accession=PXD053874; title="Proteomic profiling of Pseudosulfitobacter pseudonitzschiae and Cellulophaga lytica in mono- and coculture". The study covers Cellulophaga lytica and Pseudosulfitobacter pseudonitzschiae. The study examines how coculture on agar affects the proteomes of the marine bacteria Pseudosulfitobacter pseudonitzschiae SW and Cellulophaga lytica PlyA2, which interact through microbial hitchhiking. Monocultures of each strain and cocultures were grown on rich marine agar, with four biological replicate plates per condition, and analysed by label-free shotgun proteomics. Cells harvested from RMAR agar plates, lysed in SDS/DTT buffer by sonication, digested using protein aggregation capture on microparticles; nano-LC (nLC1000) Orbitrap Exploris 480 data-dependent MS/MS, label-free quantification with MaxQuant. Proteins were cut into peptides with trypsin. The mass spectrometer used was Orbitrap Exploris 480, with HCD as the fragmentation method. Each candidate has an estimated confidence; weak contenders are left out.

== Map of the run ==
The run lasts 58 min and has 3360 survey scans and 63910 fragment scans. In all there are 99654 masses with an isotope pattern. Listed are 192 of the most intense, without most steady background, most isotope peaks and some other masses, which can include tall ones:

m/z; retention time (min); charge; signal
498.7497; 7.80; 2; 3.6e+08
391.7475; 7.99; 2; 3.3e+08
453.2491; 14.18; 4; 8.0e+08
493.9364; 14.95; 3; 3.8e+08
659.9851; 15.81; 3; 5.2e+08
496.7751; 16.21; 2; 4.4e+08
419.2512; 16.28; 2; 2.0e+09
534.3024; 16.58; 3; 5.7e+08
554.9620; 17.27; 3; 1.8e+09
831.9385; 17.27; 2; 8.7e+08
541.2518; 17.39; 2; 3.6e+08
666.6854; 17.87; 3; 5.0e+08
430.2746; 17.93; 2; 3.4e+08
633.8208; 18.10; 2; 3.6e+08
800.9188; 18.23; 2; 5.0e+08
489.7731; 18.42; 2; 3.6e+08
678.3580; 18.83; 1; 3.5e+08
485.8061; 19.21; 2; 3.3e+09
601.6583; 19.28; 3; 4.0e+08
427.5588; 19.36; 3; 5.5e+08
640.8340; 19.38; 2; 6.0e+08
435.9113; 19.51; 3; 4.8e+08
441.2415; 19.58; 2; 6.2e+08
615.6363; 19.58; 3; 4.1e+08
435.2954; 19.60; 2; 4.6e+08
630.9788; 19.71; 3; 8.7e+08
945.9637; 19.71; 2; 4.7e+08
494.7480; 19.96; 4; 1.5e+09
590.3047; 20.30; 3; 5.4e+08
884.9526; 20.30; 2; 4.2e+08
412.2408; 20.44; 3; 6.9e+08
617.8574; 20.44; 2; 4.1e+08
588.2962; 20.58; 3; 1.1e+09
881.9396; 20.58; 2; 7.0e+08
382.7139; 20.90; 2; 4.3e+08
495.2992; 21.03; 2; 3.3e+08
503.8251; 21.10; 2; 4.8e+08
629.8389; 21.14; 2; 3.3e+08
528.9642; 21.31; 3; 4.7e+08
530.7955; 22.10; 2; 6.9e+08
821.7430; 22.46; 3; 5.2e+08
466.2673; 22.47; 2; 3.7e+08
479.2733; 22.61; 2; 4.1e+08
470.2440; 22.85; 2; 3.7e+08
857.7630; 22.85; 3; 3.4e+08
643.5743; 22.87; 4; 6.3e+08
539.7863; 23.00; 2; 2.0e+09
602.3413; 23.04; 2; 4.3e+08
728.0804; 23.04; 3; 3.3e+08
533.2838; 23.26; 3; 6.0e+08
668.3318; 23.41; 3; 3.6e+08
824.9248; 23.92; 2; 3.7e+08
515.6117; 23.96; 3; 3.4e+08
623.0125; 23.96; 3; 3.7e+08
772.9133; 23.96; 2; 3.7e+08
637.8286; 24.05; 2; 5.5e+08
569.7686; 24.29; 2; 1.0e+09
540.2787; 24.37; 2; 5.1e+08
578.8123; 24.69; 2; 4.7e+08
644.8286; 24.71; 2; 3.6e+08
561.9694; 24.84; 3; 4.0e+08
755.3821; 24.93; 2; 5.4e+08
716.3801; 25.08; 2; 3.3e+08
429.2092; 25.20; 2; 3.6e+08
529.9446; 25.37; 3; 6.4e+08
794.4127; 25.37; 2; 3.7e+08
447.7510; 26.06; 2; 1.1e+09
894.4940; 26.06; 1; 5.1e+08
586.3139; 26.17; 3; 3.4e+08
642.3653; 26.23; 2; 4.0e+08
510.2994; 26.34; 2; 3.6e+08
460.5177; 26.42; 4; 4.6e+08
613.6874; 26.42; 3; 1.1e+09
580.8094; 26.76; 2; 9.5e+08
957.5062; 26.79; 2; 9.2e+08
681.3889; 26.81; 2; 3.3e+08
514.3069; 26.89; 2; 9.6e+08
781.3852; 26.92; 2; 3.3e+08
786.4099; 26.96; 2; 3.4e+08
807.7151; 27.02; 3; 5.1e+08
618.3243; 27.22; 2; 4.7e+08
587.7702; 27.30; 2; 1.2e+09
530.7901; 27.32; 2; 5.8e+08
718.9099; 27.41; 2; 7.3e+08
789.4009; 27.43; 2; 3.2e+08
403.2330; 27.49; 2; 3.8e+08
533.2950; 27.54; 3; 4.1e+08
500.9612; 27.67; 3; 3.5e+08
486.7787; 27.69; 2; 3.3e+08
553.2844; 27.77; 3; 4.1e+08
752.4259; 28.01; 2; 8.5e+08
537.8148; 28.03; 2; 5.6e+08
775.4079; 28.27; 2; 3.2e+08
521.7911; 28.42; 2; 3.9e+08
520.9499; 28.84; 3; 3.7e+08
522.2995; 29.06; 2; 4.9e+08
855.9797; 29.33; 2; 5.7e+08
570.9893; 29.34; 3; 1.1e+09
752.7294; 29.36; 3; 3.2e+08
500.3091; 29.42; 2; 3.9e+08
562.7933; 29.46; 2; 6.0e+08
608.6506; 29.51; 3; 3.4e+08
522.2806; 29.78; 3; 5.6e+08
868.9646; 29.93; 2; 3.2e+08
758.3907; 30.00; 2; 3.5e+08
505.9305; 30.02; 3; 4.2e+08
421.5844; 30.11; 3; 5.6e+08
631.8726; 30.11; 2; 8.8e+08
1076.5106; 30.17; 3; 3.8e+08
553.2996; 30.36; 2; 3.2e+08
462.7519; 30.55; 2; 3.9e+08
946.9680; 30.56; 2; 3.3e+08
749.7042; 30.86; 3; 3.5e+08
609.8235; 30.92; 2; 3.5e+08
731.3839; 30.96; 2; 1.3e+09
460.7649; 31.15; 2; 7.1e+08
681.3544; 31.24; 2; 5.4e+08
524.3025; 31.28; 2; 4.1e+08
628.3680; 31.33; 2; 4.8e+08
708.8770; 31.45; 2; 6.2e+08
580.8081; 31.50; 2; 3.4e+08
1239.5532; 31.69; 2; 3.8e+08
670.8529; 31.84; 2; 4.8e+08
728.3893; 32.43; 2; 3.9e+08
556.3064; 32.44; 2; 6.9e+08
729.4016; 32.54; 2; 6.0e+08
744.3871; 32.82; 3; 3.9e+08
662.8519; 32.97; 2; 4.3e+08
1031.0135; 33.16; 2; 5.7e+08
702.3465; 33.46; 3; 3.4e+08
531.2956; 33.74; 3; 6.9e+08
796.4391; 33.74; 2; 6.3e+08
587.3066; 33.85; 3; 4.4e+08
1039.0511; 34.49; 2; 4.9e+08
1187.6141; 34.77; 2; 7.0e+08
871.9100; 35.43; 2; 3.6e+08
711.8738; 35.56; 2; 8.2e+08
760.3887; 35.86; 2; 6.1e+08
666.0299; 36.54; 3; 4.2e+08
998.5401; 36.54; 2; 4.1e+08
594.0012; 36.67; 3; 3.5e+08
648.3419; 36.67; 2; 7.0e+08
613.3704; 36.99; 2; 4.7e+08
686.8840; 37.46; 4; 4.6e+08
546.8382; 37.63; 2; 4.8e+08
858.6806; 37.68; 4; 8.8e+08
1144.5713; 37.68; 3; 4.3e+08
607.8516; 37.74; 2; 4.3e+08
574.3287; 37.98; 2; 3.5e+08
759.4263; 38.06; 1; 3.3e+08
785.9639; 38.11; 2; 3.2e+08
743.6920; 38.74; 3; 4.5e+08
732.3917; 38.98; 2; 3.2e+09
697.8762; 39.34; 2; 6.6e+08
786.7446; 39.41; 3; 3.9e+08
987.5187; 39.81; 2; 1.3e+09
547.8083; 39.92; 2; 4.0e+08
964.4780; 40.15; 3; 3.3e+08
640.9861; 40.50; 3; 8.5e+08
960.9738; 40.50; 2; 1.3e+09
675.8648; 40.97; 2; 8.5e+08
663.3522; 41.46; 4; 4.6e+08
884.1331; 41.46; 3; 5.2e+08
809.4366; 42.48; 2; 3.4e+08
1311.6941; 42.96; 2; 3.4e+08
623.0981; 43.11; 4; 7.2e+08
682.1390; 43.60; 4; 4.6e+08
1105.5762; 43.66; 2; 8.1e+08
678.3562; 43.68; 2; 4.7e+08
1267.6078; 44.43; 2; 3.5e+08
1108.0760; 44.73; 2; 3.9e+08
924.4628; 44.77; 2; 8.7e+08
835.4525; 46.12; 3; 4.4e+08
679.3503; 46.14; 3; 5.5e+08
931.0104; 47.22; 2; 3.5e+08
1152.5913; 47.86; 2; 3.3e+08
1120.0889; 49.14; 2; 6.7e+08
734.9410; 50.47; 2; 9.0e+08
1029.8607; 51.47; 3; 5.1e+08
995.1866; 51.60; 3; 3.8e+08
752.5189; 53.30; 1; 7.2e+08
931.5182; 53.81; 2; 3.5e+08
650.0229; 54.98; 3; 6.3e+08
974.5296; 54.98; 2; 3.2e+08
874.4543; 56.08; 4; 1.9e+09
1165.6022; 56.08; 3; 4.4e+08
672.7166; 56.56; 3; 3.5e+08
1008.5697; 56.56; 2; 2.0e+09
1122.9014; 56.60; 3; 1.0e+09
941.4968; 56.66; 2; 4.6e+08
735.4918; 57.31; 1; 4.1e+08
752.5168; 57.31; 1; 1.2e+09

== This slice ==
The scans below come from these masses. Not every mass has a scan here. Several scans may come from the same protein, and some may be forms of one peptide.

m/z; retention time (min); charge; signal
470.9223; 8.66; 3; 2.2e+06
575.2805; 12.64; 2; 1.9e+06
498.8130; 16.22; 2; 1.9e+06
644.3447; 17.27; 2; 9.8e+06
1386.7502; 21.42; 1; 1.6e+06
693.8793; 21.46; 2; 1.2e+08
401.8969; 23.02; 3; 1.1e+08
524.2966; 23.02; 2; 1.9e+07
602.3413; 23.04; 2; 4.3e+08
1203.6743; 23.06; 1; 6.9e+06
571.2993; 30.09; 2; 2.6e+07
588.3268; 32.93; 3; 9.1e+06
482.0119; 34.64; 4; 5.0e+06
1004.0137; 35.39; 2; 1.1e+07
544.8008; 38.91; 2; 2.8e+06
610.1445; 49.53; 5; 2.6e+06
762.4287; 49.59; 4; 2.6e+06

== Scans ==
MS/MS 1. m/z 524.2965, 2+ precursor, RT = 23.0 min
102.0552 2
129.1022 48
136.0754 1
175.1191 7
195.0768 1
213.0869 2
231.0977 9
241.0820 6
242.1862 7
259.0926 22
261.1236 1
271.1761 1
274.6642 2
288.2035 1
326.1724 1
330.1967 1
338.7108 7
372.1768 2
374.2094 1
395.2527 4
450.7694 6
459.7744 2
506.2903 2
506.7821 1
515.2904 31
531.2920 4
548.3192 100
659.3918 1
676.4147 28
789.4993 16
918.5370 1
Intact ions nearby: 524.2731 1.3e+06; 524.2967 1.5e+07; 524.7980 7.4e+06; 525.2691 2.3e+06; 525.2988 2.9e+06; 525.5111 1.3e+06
Peptide: EEIKPYLR
Estimated confidence: high, 99%
Matched peaks: {"y1": 175.1191, "y2": 288.2035, "y4": 548.3192, "y4++": 274.6642, "y5": 676.4147, "y5++": 338.7108, "y6": 789.4993, "y6++": 395.2527, "y7": 918.5370, "y7++": 459.7744, "b2": 259.0926, "b3": 372.1768, "y2-NH3": 271.1761, "y4-NH3": 531.2920, "y5-NH3": 659.3918, "y5-NH3++": 330.1967, "y7-H2O++": 450.7694, "b2-H2O": 241.0820, "a1": 102.0552, "a2": 231.0977, "precursor-H2O++": 515.2904, "internal-IK": 242.1862, "internal-PY": 261.1236, "internal-PYL": 374.2094, "Y immonium": 136.0754}

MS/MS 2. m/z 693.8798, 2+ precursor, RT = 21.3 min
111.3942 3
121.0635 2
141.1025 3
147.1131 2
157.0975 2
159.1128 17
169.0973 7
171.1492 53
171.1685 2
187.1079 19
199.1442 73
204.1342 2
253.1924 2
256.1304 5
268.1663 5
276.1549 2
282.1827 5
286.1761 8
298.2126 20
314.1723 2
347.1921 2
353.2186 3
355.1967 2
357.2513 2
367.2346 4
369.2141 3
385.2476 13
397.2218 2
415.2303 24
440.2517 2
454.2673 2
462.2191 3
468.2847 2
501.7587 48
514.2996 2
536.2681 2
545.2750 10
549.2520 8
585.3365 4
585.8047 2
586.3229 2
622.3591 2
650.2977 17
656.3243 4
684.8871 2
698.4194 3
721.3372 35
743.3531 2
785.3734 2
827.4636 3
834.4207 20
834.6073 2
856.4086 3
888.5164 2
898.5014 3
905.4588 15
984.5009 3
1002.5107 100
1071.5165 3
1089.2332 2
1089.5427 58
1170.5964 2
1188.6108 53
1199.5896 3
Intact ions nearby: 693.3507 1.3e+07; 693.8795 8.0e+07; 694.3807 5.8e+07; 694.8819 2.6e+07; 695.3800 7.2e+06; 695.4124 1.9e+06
Peptide: VVVSPAIATSDAEK
Estimated confidence: high, 99%
Matched peaks: {"y1": 147.1131, "y2": 276.1549, "y3": 347.1921, "y4": 462.2191, "y5": 549.2520, "y6": 650.2977, "y7": 721.3372, "y8": 834.4207, "y9": 905.4588, "y10": 1002.5107, "y10++": 501.7587, "y11": 1089.5427, "y11++": 545.2750, "y12": 1188.6108, "b2": 199.1442, "b3": 298.2126, "b4": 385.2476, "y10-H2O": 984.5009, "y11-H2O++": 536.2681, "y12-H2O": 1170.5964, "y12-H2O++": 585.8047, "b4-H2O": 367.2346, "a2": 171.1492, "a4": 357.2513, "internal-PA-CO": 141.1025, "internal-PA": 169.0973, "internal-SPA": 256.1304, "internal-VVS-H2O": 268.1663, "internal-PAI": 282.1827, "internal-VVS": 286.1761, "internal-PAIA": 353.2186, "internal-VSPA": 355.1967, "internal-SPAI": 369.2141, "internal-PAIAT": 454.2673}
Probable second peptide in the scan: SVGDEAEIAVPNGK/2 at m/z 693.35, with b2 187.1079, y2 204.1342, y4 415.2303, y5 514.2996, y6 585.3365, y7 698.4194, y8 827.4636, y9 898.5014, y12 1199.5896

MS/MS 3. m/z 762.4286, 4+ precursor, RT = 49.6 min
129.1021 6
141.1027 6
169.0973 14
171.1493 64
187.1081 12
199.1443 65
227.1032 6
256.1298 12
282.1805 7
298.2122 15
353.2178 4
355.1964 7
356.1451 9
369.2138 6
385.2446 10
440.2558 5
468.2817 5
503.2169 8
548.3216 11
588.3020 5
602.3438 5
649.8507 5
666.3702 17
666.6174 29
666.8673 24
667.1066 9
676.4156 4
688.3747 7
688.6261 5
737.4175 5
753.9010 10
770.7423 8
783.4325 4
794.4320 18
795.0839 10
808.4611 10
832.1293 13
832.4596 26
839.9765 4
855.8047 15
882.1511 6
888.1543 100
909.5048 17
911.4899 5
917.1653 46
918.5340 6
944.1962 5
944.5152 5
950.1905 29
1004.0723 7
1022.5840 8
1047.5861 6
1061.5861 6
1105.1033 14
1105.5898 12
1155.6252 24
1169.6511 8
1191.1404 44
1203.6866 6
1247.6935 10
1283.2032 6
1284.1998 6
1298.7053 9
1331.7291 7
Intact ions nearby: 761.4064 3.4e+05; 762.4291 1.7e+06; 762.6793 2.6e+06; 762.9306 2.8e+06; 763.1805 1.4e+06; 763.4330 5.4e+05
Compared with scan 2, the neutral mass is about 1659.94 Da heavier. The peaks in common include that scan's b2, b3 and b4. Shifted by that mass, divided by the ion's charge: that scan's y10++ to 1331.7291 (y24++ here).
Peptide: VVVSPAIATSDAEKIFSKGVEEIKPYLR
Estimated confidence: high, 99%
Matched peaks: {"y4": 548.3216, "y5": 676.4156, "y7": 918.5340, "y8": 1047.5861, "y10": 1203.6866, "y10++": 602.3438, "y13++": 783.4325, "y14++": 839.9765, "y17++": 1004.0723, "y18++": 1061.5861, "y19++": 1105.1033, "y20++": 1155.6252, "y20+++": 770.7423, "y21++": 1191.1404, "y21+++": 794.4320, "y22++": 1247.6935, "y22+++": 832.1293, "y23++": 1283.2032, "y23+++": 855.8047, "y24++": 1331.7291, "y24+++": 888.1543, "y25+++": 917.1653, "y26+++": 950.1905, "b2": 199.1443, "b3": 298.2122, "b4": 385.2446, "b25++": 1298.7053, "a2": 171.1493, "internal-PA-CO": 141.1027, "internal-PA": 169.0973, "internal-VS": 187.1081, "internal-SPA": 256.1298, "internal-PAI": 282.1805, "internal-PAIA": 353.2178, "internal-VSPA": 355.1964, "internal-SPAI": 369.2138, "internal-EIKP": 468.2817, "y22+++ iso1": 832.4596}

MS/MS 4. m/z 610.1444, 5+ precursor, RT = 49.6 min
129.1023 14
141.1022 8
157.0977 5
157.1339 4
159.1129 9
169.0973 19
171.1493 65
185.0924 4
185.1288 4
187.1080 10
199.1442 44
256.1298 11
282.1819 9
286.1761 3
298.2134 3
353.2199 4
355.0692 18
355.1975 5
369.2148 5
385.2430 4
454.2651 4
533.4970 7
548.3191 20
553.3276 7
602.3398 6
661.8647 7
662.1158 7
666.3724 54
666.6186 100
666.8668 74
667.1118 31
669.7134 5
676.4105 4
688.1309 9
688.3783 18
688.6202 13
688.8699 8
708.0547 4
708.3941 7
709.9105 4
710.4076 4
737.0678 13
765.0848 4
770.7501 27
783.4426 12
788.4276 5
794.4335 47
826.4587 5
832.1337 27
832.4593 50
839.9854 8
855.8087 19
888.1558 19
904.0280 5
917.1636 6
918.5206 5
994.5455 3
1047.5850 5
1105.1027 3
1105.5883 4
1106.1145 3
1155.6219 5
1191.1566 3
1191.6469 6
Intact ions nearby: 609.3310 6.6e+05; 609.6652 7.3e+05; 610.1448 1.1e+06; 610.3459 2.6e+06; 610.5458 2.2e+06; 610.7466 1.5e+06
Same neutral mass as scan 3, at another charge and at about the same time. Recurring here: that scan's y20++, y20+++, y21++, y21+++, y22+++, y23+++, y24+++ and y25+++.
Peptide: VVVSPAIATSDAEKIFSKGVEEIKPYLR
Estimated confidence: high, 99%
Matched peaks: {"y4": 548.3191, "y5": 676.4105, "y8": 1047.5850, "y10++": 602.3398, "y12++": 709.9105, "y13++": 783.4426, "y14++": 839.9854, "y15++": 904.0280, "y17+++": 669.7134, "y18+++": 708.0547, "y19++": 1105.1027, "y19+++": 737.0678, "y20++": 1155.6219, "y20+++": 770.7501, "y21++": 1191.1566, "y21+++": 794.4335, "y22+++": 832.1337, "y23+++": 855.8087, "y24+++": 888.1558, "y25+++": 917.1636, "b2": 199.1442, "b3": 298.2134, "b4": 385.2430, "b6": 553.3276, "a2": 171.1493, "internal-SPA": 256.1298, "internal-PAI": 282.1819, "internal-VVS": 286.1761, "internal-PAIA": 353.2199, "internal-VSPA": 355.1975, "internal-SPAI": 369.2148, "internal-PAIAT": 454.2651, "y18+++ iso1": 708.3941, "y12++ iso1": 710.4076}

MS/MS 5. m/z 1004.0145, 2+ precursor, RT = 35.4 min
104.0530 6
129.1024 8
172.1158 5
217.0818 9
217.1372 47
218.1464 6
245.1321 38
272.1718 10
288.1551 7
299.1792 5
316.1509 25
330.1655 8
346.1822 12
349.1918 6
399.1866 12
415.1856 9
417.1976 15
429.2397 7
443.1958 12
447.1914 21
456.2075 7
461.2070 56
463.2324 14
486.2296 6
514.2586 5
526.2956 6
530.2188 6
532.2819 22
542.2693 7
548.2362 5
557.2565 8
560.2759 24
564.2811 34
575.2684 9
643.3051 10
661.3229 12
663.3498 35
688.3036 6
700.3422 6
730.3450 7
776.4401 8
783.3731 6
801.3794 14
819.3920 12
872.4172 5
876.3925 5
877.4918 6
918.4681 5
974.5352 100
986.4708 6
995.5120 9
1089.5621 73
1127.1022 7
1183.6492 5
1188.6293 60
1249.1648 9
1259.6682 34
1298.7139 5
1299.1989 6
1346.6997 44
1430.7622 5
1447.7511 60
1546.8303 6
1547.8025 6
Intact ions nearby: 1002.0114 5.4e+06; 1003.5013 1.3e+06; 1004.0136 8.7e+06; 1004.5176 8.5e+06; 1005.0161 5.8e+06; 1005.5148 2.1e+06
Peptide: MITDVTSAVDPTIVTNMAK
Estimated confidence: high, 99%
Matched peaks: {"y3": 349.1918, "y4": 463.2324, "y5": 564.2811, "y6": 663.3498, "y7": 776.4401, "y9": 974.5352, "y10": 1089.5621, "y11": 1188.6293, "y12": 1259.6682, "y13": 1346.6997, "y14": 1447.7511, "b2": 245.1321, "b3": 346.1822, "b4": 461.2070, "b5": 560.2759, "b6": 661.3229, "b8": 819.3920, "b9": 918.4681, "y1-H2O": 129.1024, "b4-H2O": 443.1958, "b5-H2O": 542.2693, "b7-H2O": 730.3450, "b8-H2O": 801.3794, "a2": 217.1372, "a5": 532.2819, "internal-TD": 217.0818, "internal-VTS": 288.1551, "internal-TDV": 316.1509, "internal-ITD": 330.1655, "internal-TDVT": 417.1976, "M immonium": 104.0530}

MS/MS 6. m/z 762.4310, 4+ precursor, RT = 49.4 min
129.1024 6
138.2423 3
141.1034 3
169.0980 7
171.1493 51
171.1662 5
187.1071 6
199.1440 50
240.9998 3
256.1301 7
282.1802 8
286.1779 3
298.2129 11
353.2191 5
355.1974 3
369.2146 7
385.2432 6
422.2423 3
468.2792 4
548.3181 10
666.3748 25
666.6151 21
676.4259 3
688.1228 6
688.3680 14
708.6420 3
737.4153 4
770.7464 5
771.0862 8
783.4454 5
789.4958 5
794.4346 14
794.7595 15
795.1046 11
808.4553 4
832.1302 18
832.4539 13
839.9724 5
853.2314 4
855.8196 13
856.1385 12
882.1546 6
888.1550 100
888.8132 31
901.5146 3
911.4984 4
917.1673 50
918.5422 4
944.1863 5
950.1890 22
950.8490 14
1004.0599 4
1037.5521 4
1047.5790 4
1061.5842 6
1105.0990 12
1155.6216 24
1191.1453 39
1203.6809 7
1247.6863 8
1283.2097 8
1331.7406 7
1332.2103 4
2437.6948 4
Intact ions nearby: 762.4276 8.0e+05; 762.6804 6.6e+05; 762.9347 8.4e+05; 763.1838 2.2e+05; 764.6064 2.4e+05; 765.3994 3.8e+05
Same neutral mass as scan 4, at another charge and at about the same time. Shared peaks include scan 4's y19++, y20++, y20+++, y21++, y21+++, y22+++, y24+++ and y25+++.
Peptide: VVVSPAIATSDAEKIFSKGVEEIKPYLR
Estimated confidence: high, 99%
Matched peaks: {"y4": 548.3181, "y5": 676.4259, "y6": 789.4958, "y7": 918.5422, "y8": 1047.5790, "y10": 1203.6809, "y11++": 666.3748, "y13++": 783.4454, "y14++": 839.9724, "y17++": 1004.0599, "y18++": 1061.5842, "y19++": 1105.0990, "y20++": 1155.6216, "y20+++": 770.7464, "y21++": 1191.1453, "y21+++": 794.4346, "y22++": 1247.6863, "y22+++": 832.1302, "y23++": 1283.2097, "y24++": 1331.7406, "y24+++": 888.1550, "y25+++": 917.1673, "y25++++": 688.1228, "y26+++": 950.1890, "b2": 199.1440, "b3": 298.2129, "b4": 385.2432, "y7-NH3": 901.5146, "a2": 171.1493, "internal-PA-CO": 141.1034, "internal-PA": 169.0980, "internal-VS": 187.1071, "internal-SPA": 256.1301, "internal-PAI": 282.1802, "internal-VVS": 286.1779, "internal-PAIA": 353.2191, "internal-VSPA": 355.1974, "internal-SPAI": 369.2146, "internal-EIKP": 468.2792, "y25++++ iso1": 688.3680, "y20+++ iso1": 771.0862}

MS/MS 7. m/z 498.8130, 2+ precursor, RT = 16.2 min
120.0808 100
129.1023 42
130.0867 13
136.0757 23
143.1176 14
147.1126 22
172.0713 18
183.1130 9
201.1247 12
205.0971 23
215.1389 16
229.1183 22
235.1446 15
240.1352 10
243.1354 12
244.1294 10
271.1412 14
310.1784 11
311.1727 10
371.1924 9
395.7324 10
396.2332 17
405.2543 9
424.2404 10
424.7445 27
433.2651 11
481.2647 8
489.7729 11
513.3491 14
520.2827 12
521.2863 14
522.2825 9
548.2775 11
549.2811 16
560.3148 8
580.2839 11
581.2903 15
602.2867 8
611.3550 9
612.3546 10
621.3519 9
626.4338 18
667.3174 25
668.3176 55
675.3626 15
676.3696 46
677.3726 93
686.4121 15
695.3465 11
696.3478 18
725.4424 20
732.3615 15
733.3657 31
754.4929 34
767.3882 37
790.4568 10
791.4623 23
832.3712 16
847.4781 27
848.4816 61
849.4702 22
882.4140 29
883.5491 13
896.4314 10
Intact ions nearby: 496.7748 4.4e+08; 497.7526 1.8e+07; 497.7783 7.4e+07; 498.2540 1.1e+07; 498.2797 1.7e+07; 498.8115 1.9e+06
Peptide: IEQLLRPK
Estimated confidence: fairly high, 90%
Matched peaks: {"y1": 147.1126, "y4": 513.3491, "y5": 626.4338, "y6": 754.4929, "b2": 243.1354, "b3": 371.1924, "y1-H2O": 129.1023, "y1-NH3": 130.0867, "y7-H2O++": 433.2651, "a2": 215.1389}

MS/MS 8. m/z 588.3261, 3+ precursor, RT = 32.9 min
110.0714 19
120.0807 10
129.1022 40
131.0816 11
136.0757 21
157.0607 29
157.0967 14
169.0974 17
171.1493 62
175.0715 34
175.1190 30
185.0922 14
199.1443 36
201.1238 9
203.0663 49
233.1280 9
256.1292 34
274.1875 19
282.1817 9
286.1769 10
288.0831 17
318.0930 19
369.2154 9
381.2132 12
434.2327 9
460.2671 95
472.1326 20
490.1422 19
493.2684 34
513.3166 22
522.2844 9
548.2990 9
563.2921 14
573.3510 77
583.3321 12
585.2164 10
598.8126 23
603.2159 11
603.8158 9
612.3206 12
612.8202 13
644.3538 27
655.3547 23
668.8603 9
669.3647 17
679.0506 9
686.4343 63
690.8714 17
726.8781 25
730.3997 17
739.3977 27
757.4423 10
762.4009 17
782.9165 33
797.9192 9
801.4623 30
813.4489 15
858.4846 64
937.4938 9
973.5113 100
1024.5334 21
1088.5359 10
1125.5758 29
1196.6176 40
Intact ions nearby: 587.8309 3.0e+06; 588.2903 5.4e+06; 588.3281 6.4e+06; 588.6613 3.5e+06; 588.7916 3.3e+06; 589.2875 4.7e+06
Peptide: VVSPAIATSDAEKIFSK
Estimated confidence: high, 99%
Matched peaks: {"y3": 381.2132, "y8": 937.4938, "y9": 1024.5334, "y10": 1125.5758, "y10++": 563.2921, "y11": 1196.6176, "y11++": 598.8126, "y12++": 655.3547, "y13++": 690.8714, "y14++": 739.3977, "y14+++": 493.2684, "y15++": 782.9165, "b2": 199.1443, "b3": 286.1769, "y1-H2O": 129.1022, "y14-H2O++": 730.3997, "a2": 171.1493, "internal-SPA": 256.1292, "internal-PAI": 282.1817, "internal-SPAI": 369.2154, "F immonium": 120.0807}

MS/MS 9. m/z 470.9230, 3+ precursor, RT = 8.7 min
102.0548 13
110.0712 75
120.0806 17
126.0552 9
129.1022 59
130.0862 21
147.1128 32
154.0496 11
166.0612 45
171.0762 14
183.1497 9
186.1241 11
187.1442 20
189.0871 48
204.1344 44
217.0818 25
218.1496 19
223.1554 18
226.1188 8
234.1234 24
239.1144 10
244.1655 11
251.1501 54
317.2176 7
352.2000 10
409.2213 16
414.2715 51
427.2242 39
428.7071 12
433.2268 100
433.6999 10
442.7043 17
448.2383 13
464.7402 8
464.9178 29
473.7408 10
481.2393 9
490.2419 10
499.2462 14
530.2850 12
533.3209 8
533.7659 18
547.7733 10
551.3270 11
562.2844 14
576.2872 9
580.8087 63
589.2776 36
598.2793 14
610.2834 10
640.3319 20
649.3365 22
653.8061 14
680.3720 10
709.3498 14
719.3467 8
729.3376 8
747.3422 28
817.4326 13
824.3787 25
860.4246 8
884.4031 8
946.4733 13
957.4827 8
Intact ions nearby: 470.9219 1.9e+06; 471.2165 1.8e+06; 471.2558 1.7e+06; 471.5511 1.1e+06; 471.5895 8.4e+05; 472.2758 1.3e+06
Peptide: IHTLEHEHPIGK
Estimated confidence: high, 99%
Matched peaks: {"y1": 147.1128, "y2": 204.1344, "y3": 317.2176, "y4": 414.2715, "y5": 551.3270, "y6": 680.3720, "y7": 817.4326, "y7++": 409.2213, "y8": 946.4733, "y8++": 473.7408, "y9++": 530.2850, "y10++": 580.8087, "y11++": 649.3365, "y11+++": 433.2268, "b2": 251.1501, "b3": 352.2000, "b7": 860.4246, "b8++": 499.2462, "b9++": 547.7733, "y1-H2O": 129.1022, "y1-NH3": 130.0862, "y2-H2O": 186.1241, "y8-H2O++": 464.7402, "y11-H2O++": 640.3319, "b8-H2O++": 490.2419, "a2": 223.1554, "precursor-H2O+++": 464.9178, "internal-HT": 239.1144, "internal-HTLE": 481.2393, "E immonium": 102.0548, "H immonium": 110.0712}
Probable second peptide in the scan: SEENKDFNTEAK/3 at m/z 471.22, with b2 217.0818, y2 218.1496, y4 448.2383, y5 562.2844, y6 709.3498, y7 824.3787

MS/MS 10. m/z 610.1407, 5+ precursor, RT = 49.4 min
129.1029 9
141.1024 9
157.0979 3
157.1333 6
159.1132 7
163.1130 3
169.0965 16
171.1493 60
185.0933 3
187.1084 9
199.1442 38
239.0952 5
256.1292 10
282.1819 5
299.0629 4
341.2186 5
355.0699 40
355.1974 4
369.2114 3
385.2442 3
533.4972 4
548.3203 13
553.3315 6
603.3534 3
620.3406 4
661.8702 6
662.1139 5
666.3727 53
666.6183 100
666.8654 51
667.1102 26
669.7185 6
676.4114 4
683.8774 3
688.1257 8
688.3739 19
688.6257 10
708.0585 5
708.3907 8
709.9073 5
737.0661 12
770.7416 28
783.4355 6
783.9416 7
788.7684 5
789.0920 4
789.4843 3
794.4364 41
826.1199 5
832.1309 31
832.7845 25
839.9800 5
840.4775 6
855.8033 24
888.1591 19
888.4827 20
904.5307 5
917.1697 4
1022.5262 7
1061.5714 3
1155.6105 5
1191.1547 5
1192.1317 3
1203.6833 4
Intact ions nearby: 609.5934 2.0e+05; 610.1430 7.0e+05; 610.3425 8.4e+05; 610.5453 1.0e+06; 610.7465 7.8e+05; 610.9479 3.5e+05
The same neutral mass as scan 3, at another charge and at about the same time. Shared peaks include that scan's y20++, y20+++, y21++, y21+++, y22+++, y23+++, y24+++ and y25+++.
Peptide: VVVSPAIATSDAEKIFSKGVEEIKPYLR
Estimated confidence: fairly high, 90%
Matched peaks: {"y4": 548.3203, "y5": 676.4114, "y6": 789.4843, "y10": 1203.6833, "y12++": 709.9073, "y13++": 783.4355, "y14++": 839.9800, "y17+++": 669.7185, "y18++": 1061.5714, "y18+++": 708.0585, "y19+++": 737.0661, "y20++": 1155.6105, "y20+++": 770.7416, "y21++": 1191.1547, "y21+++": 794.4364, "y22+++": 832.1309, "y23+++": 855.8033, "y24+++": 888.1591, "y25+++": 917.1697, "b2": 199.1442, "b4": 385.2442, "b6": 553.3315, "a2": 171.1493, "internal-SPA": 256.1292, "internal-PAI": 282.1819, "internal-VSPA": 355.1974, "internal-SPAI": 369.2114, "y18+++ iso1": 708.3907, "y13++ iso1": 783.9416, "y14++ iso1": 840.4775}

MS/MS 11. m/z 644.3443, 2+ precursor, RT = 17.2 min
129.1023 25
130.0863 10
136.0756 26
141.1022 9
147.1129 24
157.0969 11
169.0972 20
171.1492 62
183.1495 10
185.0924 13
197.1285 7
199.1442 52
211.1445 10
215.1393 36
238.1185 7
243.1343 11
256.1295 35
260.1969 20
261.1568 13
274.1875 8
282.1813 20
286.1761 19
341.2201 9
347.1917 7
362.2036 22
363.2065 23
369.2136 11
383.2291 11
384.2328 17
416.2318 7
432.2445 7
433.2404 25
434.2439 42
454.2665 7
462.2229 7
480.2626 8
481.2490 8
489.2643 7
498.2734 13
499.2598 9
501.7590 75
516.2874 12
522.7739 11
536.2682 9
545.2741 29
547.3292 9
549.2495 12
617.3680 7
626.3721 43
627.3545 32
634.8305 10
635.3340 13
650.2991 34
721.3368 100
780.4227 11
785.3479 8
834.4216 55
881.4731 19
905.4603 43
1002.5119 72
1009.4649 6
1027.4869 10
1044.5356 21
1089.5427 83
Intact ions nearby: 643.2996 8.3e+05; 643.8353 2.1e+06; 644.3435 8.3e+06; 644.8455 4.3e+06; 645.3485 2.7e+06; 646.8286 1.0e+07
Relative to scan 2, the neutral mass is about 99.07 Da lighter. The peaks in common include that scan's y6, y7, y8, y9, y10, y10++, y11 and y11++. Shifted by that mass: scan 2's b4 to 286.1761 (b3 here).
Peptide: VVSPAIATSDAEK
Estimated confidence: high, 99%
Matched peaks: {"y1": 147.1129, "y3": 347.1917, "y4": 462.2229, "y5": 549.2495, "y6": 650.2991, "y7": 721.3368, "y8": 834.4216, "y9": 905.4603, "y10": 1002.5119, "y10++": 501.7590, "y11": 1089.5427, "y11++": 545.2741, "b2": 199.1442, "b3": 286.1761, "b4": 383.2291, "b5": 454.2665, "y1-H2O": 129.1023, "y1-NH3": 130.0863, "y11-H2O++": 536.2682, "a2": 171.1492, "precursor-H2O++": 635.3340, "internal-PA-CO": 141.1022, "internal-SP-CO": 157.0969, "internal-PA": 169.0972, "internal-SP": 185.0924, "internal-SPA-H2O": 238.1185, "internal-SPA": 256.1295, "internal-PAI": 282.1813, "internal-SPAI": 369.2136}

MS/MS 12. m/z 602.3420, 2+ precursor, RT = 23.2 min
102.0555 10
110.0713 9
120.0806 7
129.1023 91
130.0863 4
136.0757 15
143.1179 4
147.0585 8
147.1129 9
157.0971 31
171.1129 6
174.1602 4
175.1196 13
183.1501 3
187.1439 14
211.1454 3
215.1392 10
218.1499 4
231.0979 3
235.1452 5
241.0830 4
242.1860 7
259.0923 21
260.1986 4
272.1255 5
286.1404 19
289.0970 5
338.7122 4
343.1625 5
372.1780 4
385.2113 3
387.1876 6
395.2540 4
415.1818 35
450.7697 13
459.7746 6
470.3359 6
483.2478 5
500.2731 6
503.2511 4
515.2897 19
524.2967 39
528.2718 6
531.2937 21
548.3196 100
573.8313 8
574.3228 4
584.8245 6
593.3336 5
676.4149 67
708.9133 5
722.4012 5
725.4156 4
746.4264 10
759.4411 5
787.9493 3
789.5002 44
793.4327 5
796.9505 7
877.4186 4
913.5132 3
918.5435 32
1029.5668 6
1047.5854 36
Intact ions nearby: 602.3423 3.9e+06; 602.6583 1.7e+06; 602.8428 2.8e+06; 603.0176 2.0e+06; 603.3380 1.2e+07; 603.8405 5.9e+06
Against scan 1, the neutral mass is about 156.09 Da heavier. The two peak together, so the shorter may have broken off the longer in the ion source. Shared peaks include that scan's y1, y4, y5, y5++, y6, y6++, y7 and y7++. Shifted by that mass: that scan's b2 to 415.1818 (b4 here), b3 to 528.2718 (b5 here).
Peptide: GVEEIKPYLR
Estimated confidence: high, 99%
Matched peaks: {"y1": 175.1196, "y4": 548.3196, "y5": 676.4149, "y5++": 338.7122, "y6": 789.5002, "y6++": 395.2540, "y7": 918.5435, "y7++": 459.7746, "y8": 1047.5854, "y8++": 524.2967, "y9++": 573.8313, "b2": 157.0971, "b3": 286.1404, "b4": 415.1818, "b5": 528.2718, "b9": 1029.5668, "b9++": 515.2897, "y4-NH3": 531.2937, "y7-H2O++": 450.7697, "a2": 129.1023, "a4": 387.1876, "a5": 500.2731, "precursor-H2O++": 593.3336, "internal-EE-CO": 231.0979, "internal-EE-H2O": 241.0830, "internal-IK": 242.1860, "internal-EE": 259.0923, "internal-EEI": 372.1780, "E immonium": 102.0555, "Y immonium": 136.0757}

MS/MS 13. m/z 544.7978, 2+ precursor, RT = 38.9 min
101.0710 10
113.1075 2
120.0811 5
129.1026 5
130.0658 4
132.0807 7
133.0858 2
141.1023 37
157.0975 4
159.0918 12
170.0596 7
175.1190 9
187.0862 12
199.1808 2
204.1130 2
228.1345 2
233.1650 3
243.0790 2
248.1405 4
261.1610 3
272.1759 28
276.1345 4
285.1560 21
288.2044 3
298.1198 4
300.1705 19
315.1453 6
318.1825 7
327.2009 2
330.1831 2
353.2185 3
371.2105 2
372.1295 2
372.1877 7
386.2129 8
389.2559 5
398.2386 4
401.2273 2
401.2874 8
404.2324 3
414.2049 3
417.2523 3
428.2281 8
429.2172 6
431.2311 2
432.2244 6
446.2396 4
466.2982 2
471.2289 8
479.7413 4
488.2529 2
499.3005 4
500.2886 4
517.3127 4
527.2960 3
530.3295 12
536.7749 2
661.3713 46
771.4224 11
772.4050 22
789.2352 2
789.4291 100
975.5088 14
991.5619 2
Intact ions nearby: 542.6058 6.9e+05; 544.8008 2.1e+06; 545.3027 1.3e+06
Peptide: LWQMELLR
Estimated confidence: fairly high, 90%
Matched peaks: {"y1": 175.1190, "y2": 288.2044, "y3": 401.2874, "y4": 530.3295, "y5": 661.3713, "y6": 789.4291, "y7": 975.5088, "y7++": 488.2529, "b2": 300.1705, "b3": 428.2281, "y6-H2O": 771.4224, "y6-NH3": 772.4050, "y6-H2O++": 386.2129, "y7-NH3++": 479.7413, "a2": 272.1759, "internal-WQ": 315.1453, "Q immonium": 101.0710, "W immonium": 159.0918}

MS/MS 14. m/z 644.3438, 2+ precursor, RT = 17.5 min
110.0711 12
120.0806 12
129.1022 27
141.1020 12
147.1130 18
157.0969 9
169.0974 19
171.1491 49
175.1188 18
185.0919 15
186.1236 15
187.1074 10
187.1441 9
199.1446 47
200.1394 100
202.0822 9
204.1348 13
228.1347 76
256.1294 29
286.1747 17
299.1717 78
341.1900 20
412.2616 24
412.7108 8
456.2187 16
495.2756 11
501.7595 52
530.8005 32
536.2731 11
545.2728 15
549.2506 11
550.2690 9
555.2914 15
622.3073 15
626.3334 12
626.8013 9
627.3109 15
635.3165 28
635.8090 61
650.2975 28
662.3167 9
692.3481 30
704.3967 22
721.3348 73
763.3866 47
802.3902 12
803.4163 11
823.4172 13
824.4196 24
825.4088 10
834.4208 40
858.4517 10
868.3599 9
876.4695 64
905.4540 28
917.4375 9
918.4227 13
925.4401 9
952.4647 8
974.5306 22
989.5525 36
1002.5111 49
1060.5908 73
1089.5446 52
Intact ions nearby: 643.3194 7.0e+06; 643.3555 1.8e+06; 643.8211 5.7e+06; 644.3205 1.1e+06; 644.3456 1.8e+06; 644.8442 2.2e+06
The same precursor as scan 11 and at about the same time. Recurring here: scan 11's y6, y7, y8, y9, y10, y10++, y11 and y11++.
Peptide: VVSPAIATSDAEK
Estimated confidence: high, 99%
Matched peaks: {"y1": 147.1130, "y5": 549.2506, "y6": 650.2975, "y7": 721.3348, "y8": 834.4208, "y9": 905.4540, "y10": 1002.5111, "y10++": 501.7595, "y11": 1089.5446, "y11++": 545.2728, "b2": 199.1446, "b3": 286.1747, "y1-H2O": 129.1022, "y11-H2O++": 536.2731, "a2": 171.1491, "internal-SPA": 256.1294}

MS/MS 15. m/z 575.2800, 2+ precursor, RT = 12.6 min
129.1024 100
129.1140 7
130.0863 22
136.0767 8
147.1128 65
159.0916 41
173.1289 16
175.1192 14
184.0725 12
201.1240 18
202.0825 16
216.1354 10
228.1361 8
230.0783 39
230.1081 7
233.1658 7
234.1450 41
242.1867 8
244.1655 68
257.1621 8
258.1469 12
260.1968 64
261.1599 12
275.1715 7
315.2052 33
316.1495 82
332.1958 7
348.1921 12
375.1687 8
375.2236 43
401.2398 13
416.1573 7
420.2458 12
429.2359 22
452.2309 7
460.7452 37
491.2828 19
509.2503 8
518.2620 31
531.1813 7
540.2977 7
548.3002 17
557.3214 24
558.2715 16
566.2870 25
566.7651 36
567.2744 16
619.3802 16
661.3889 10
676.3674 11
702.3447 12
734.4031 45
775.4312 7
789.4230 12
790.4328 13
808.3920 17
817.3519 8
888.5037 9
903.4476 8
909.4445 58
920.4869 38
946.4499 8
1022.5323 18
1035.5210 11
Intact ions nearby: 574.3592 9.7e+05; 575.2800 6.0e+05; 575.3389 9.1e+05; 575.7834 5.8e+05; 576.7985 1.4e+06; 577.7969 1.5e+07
Peptide: NDWDKASVSK
Estimated confidence: high, 99%
Matched peaks: {"y1": 147.1128, "y2": 234.1450, "y4": 420.2458, "y5": 491.2828, "y6": 619.3802, "y7": 734.4031, "y8": 920.4869, "y8++": 460.7452, "y9": 1035.5210, "y9++": 518.2620, "b2": 230.0783, "b3": 416.1573, "b4": 531.1813, "b7": 817.3519, "y1-H2O": 129.1024, "y1-NH3": 130.0863, "y2-H2O": 216.1354, "y3-H2O": 315.2052, "y8-NH3": 903.4476, "y8-NH3++": 452.2309, "y9-H2O++": 509.2503, "a2": 202.0825, "precursor-NH3++": 566.7651, "internal-ASV": 258.1469, "W immonium": 159.0916}

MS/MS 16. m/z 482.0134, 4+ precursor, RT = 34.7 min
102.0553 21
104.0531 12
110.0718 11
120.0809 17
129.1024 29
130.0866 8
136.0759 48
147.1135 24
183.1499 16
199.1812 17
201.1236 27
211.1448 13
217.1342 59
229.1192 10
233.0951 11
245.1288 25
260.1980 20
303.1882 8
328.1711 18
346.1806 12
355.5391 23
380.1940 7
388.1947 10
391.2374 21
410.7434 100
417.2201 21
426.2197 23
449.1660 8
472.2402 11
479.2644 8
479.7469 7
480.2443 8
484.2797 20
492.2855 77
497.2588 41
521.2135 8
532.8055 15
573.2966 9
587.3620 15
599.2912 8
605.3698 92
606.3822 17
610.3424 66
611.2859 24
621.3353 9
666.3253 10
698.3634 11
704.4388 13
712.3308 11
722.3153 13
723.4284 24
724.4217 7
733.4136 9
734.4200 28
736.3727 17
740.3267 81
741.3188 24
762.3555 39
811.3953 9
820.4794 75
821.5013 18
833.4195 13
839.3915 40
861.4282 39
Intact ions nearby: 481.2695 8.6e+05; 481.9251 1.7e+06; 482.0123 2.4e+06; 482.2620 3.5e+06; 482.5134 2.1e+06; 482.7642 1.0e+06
Peptide: YGYHLAGVPFPLLAHNR
Estimated confidence: high, 99%
Matched peaks: {"y3": 426.2197, "y4": 497.2588, "y5": 610.3424, "y6": 723.4284, "y7": 820.4794, "y7++": 410.7434, "y8++": 484.2797, "y9++": 532.8055, "y9+++": 355.5391, "b4": 521.2135, "b7": 762.3555, "b8": 861.4282, "b9++": 479.7469, "H immonium": 110.0718, "F immonium": 120.0809, "Y immonium": 136.0759, "b9++ iso1": 480.2443}

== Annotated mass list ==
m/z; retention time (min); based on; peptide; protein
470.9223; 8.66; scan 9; IHTLEHEHPIGK; Acyl-homoserine-lactone acylase (F0RCV1)
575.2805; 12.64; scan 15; NDWDKASVSK; Acyl-homoserine-lactone acylase (F0RCV1)
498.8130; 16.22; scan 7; IEQLLRPK; Acyl-homoserine-lactone acylase (F0RCV1)
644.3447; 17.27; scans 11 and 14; VVSPAIATSDAEK; Peroxidase (F0RFN7)
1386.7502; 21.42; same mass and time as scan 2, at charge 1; VVVSPAIATSDAEK; Peroxidase (F0RFN7)
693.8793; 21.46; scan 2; VVVSPAIATSDAEK; Peroxidase (F0RFN7)
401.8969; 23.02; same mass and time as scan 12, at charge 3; GVEEIKPYLR; Peroxidase (F0RFN7)
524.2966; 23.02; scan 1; EEIKPYLR; Peroxidase (F0RFN7)
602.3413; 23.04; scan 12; GVEEIKPYLR; Peroxidase (F0RFN7)
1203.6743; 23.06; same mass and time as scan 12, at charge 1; GVEEIKPYLR; Peroxidase (F0RFN7)
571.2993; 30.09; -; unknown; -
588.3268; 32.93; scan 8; VVSPAIATSDAEKIFSK; Peroxidase (F0RFN7)
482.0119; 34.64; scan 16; YGYHLAGVPFPLLAHNR; Acyl-homoserine-lactone acylase (F0RCV1)
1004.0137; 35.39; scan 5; MITDVTSAVDPTIVTNMAK; Acyl-homoserine-lactone acylase (F0RCV1)
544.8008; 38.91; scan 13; LWQMELLR; Acyl-homoserine-lactone acylase (F0RCV1)
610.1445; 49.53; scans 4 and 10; VVVSPAIATSDAEKIFSKGVEEIKPYLR; Peroxidase (F0RFN7)
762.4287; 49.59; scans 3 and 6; VVVSPAIATSDAEKIFSKGVEEIKPYLR; Peroxidase (F0RFN7)

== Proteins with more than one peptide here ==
- Scans 1, 2, 3, 4, 6, 8, 10, 11, 12 and 14: 6 peptides of Peroxidase (Celly_1157, F0RFN7). These scans cover residues 178-205 of its 212 residues.
- Scans 5, 7, 9, 13, 15 and 16: 6 peptides of Acyl-homoserine-lactone acylase (Celly_3016, F0RCV1). These scans cover residues 79-86, 293-309, 518-554 and 677-688 of its 799 residues.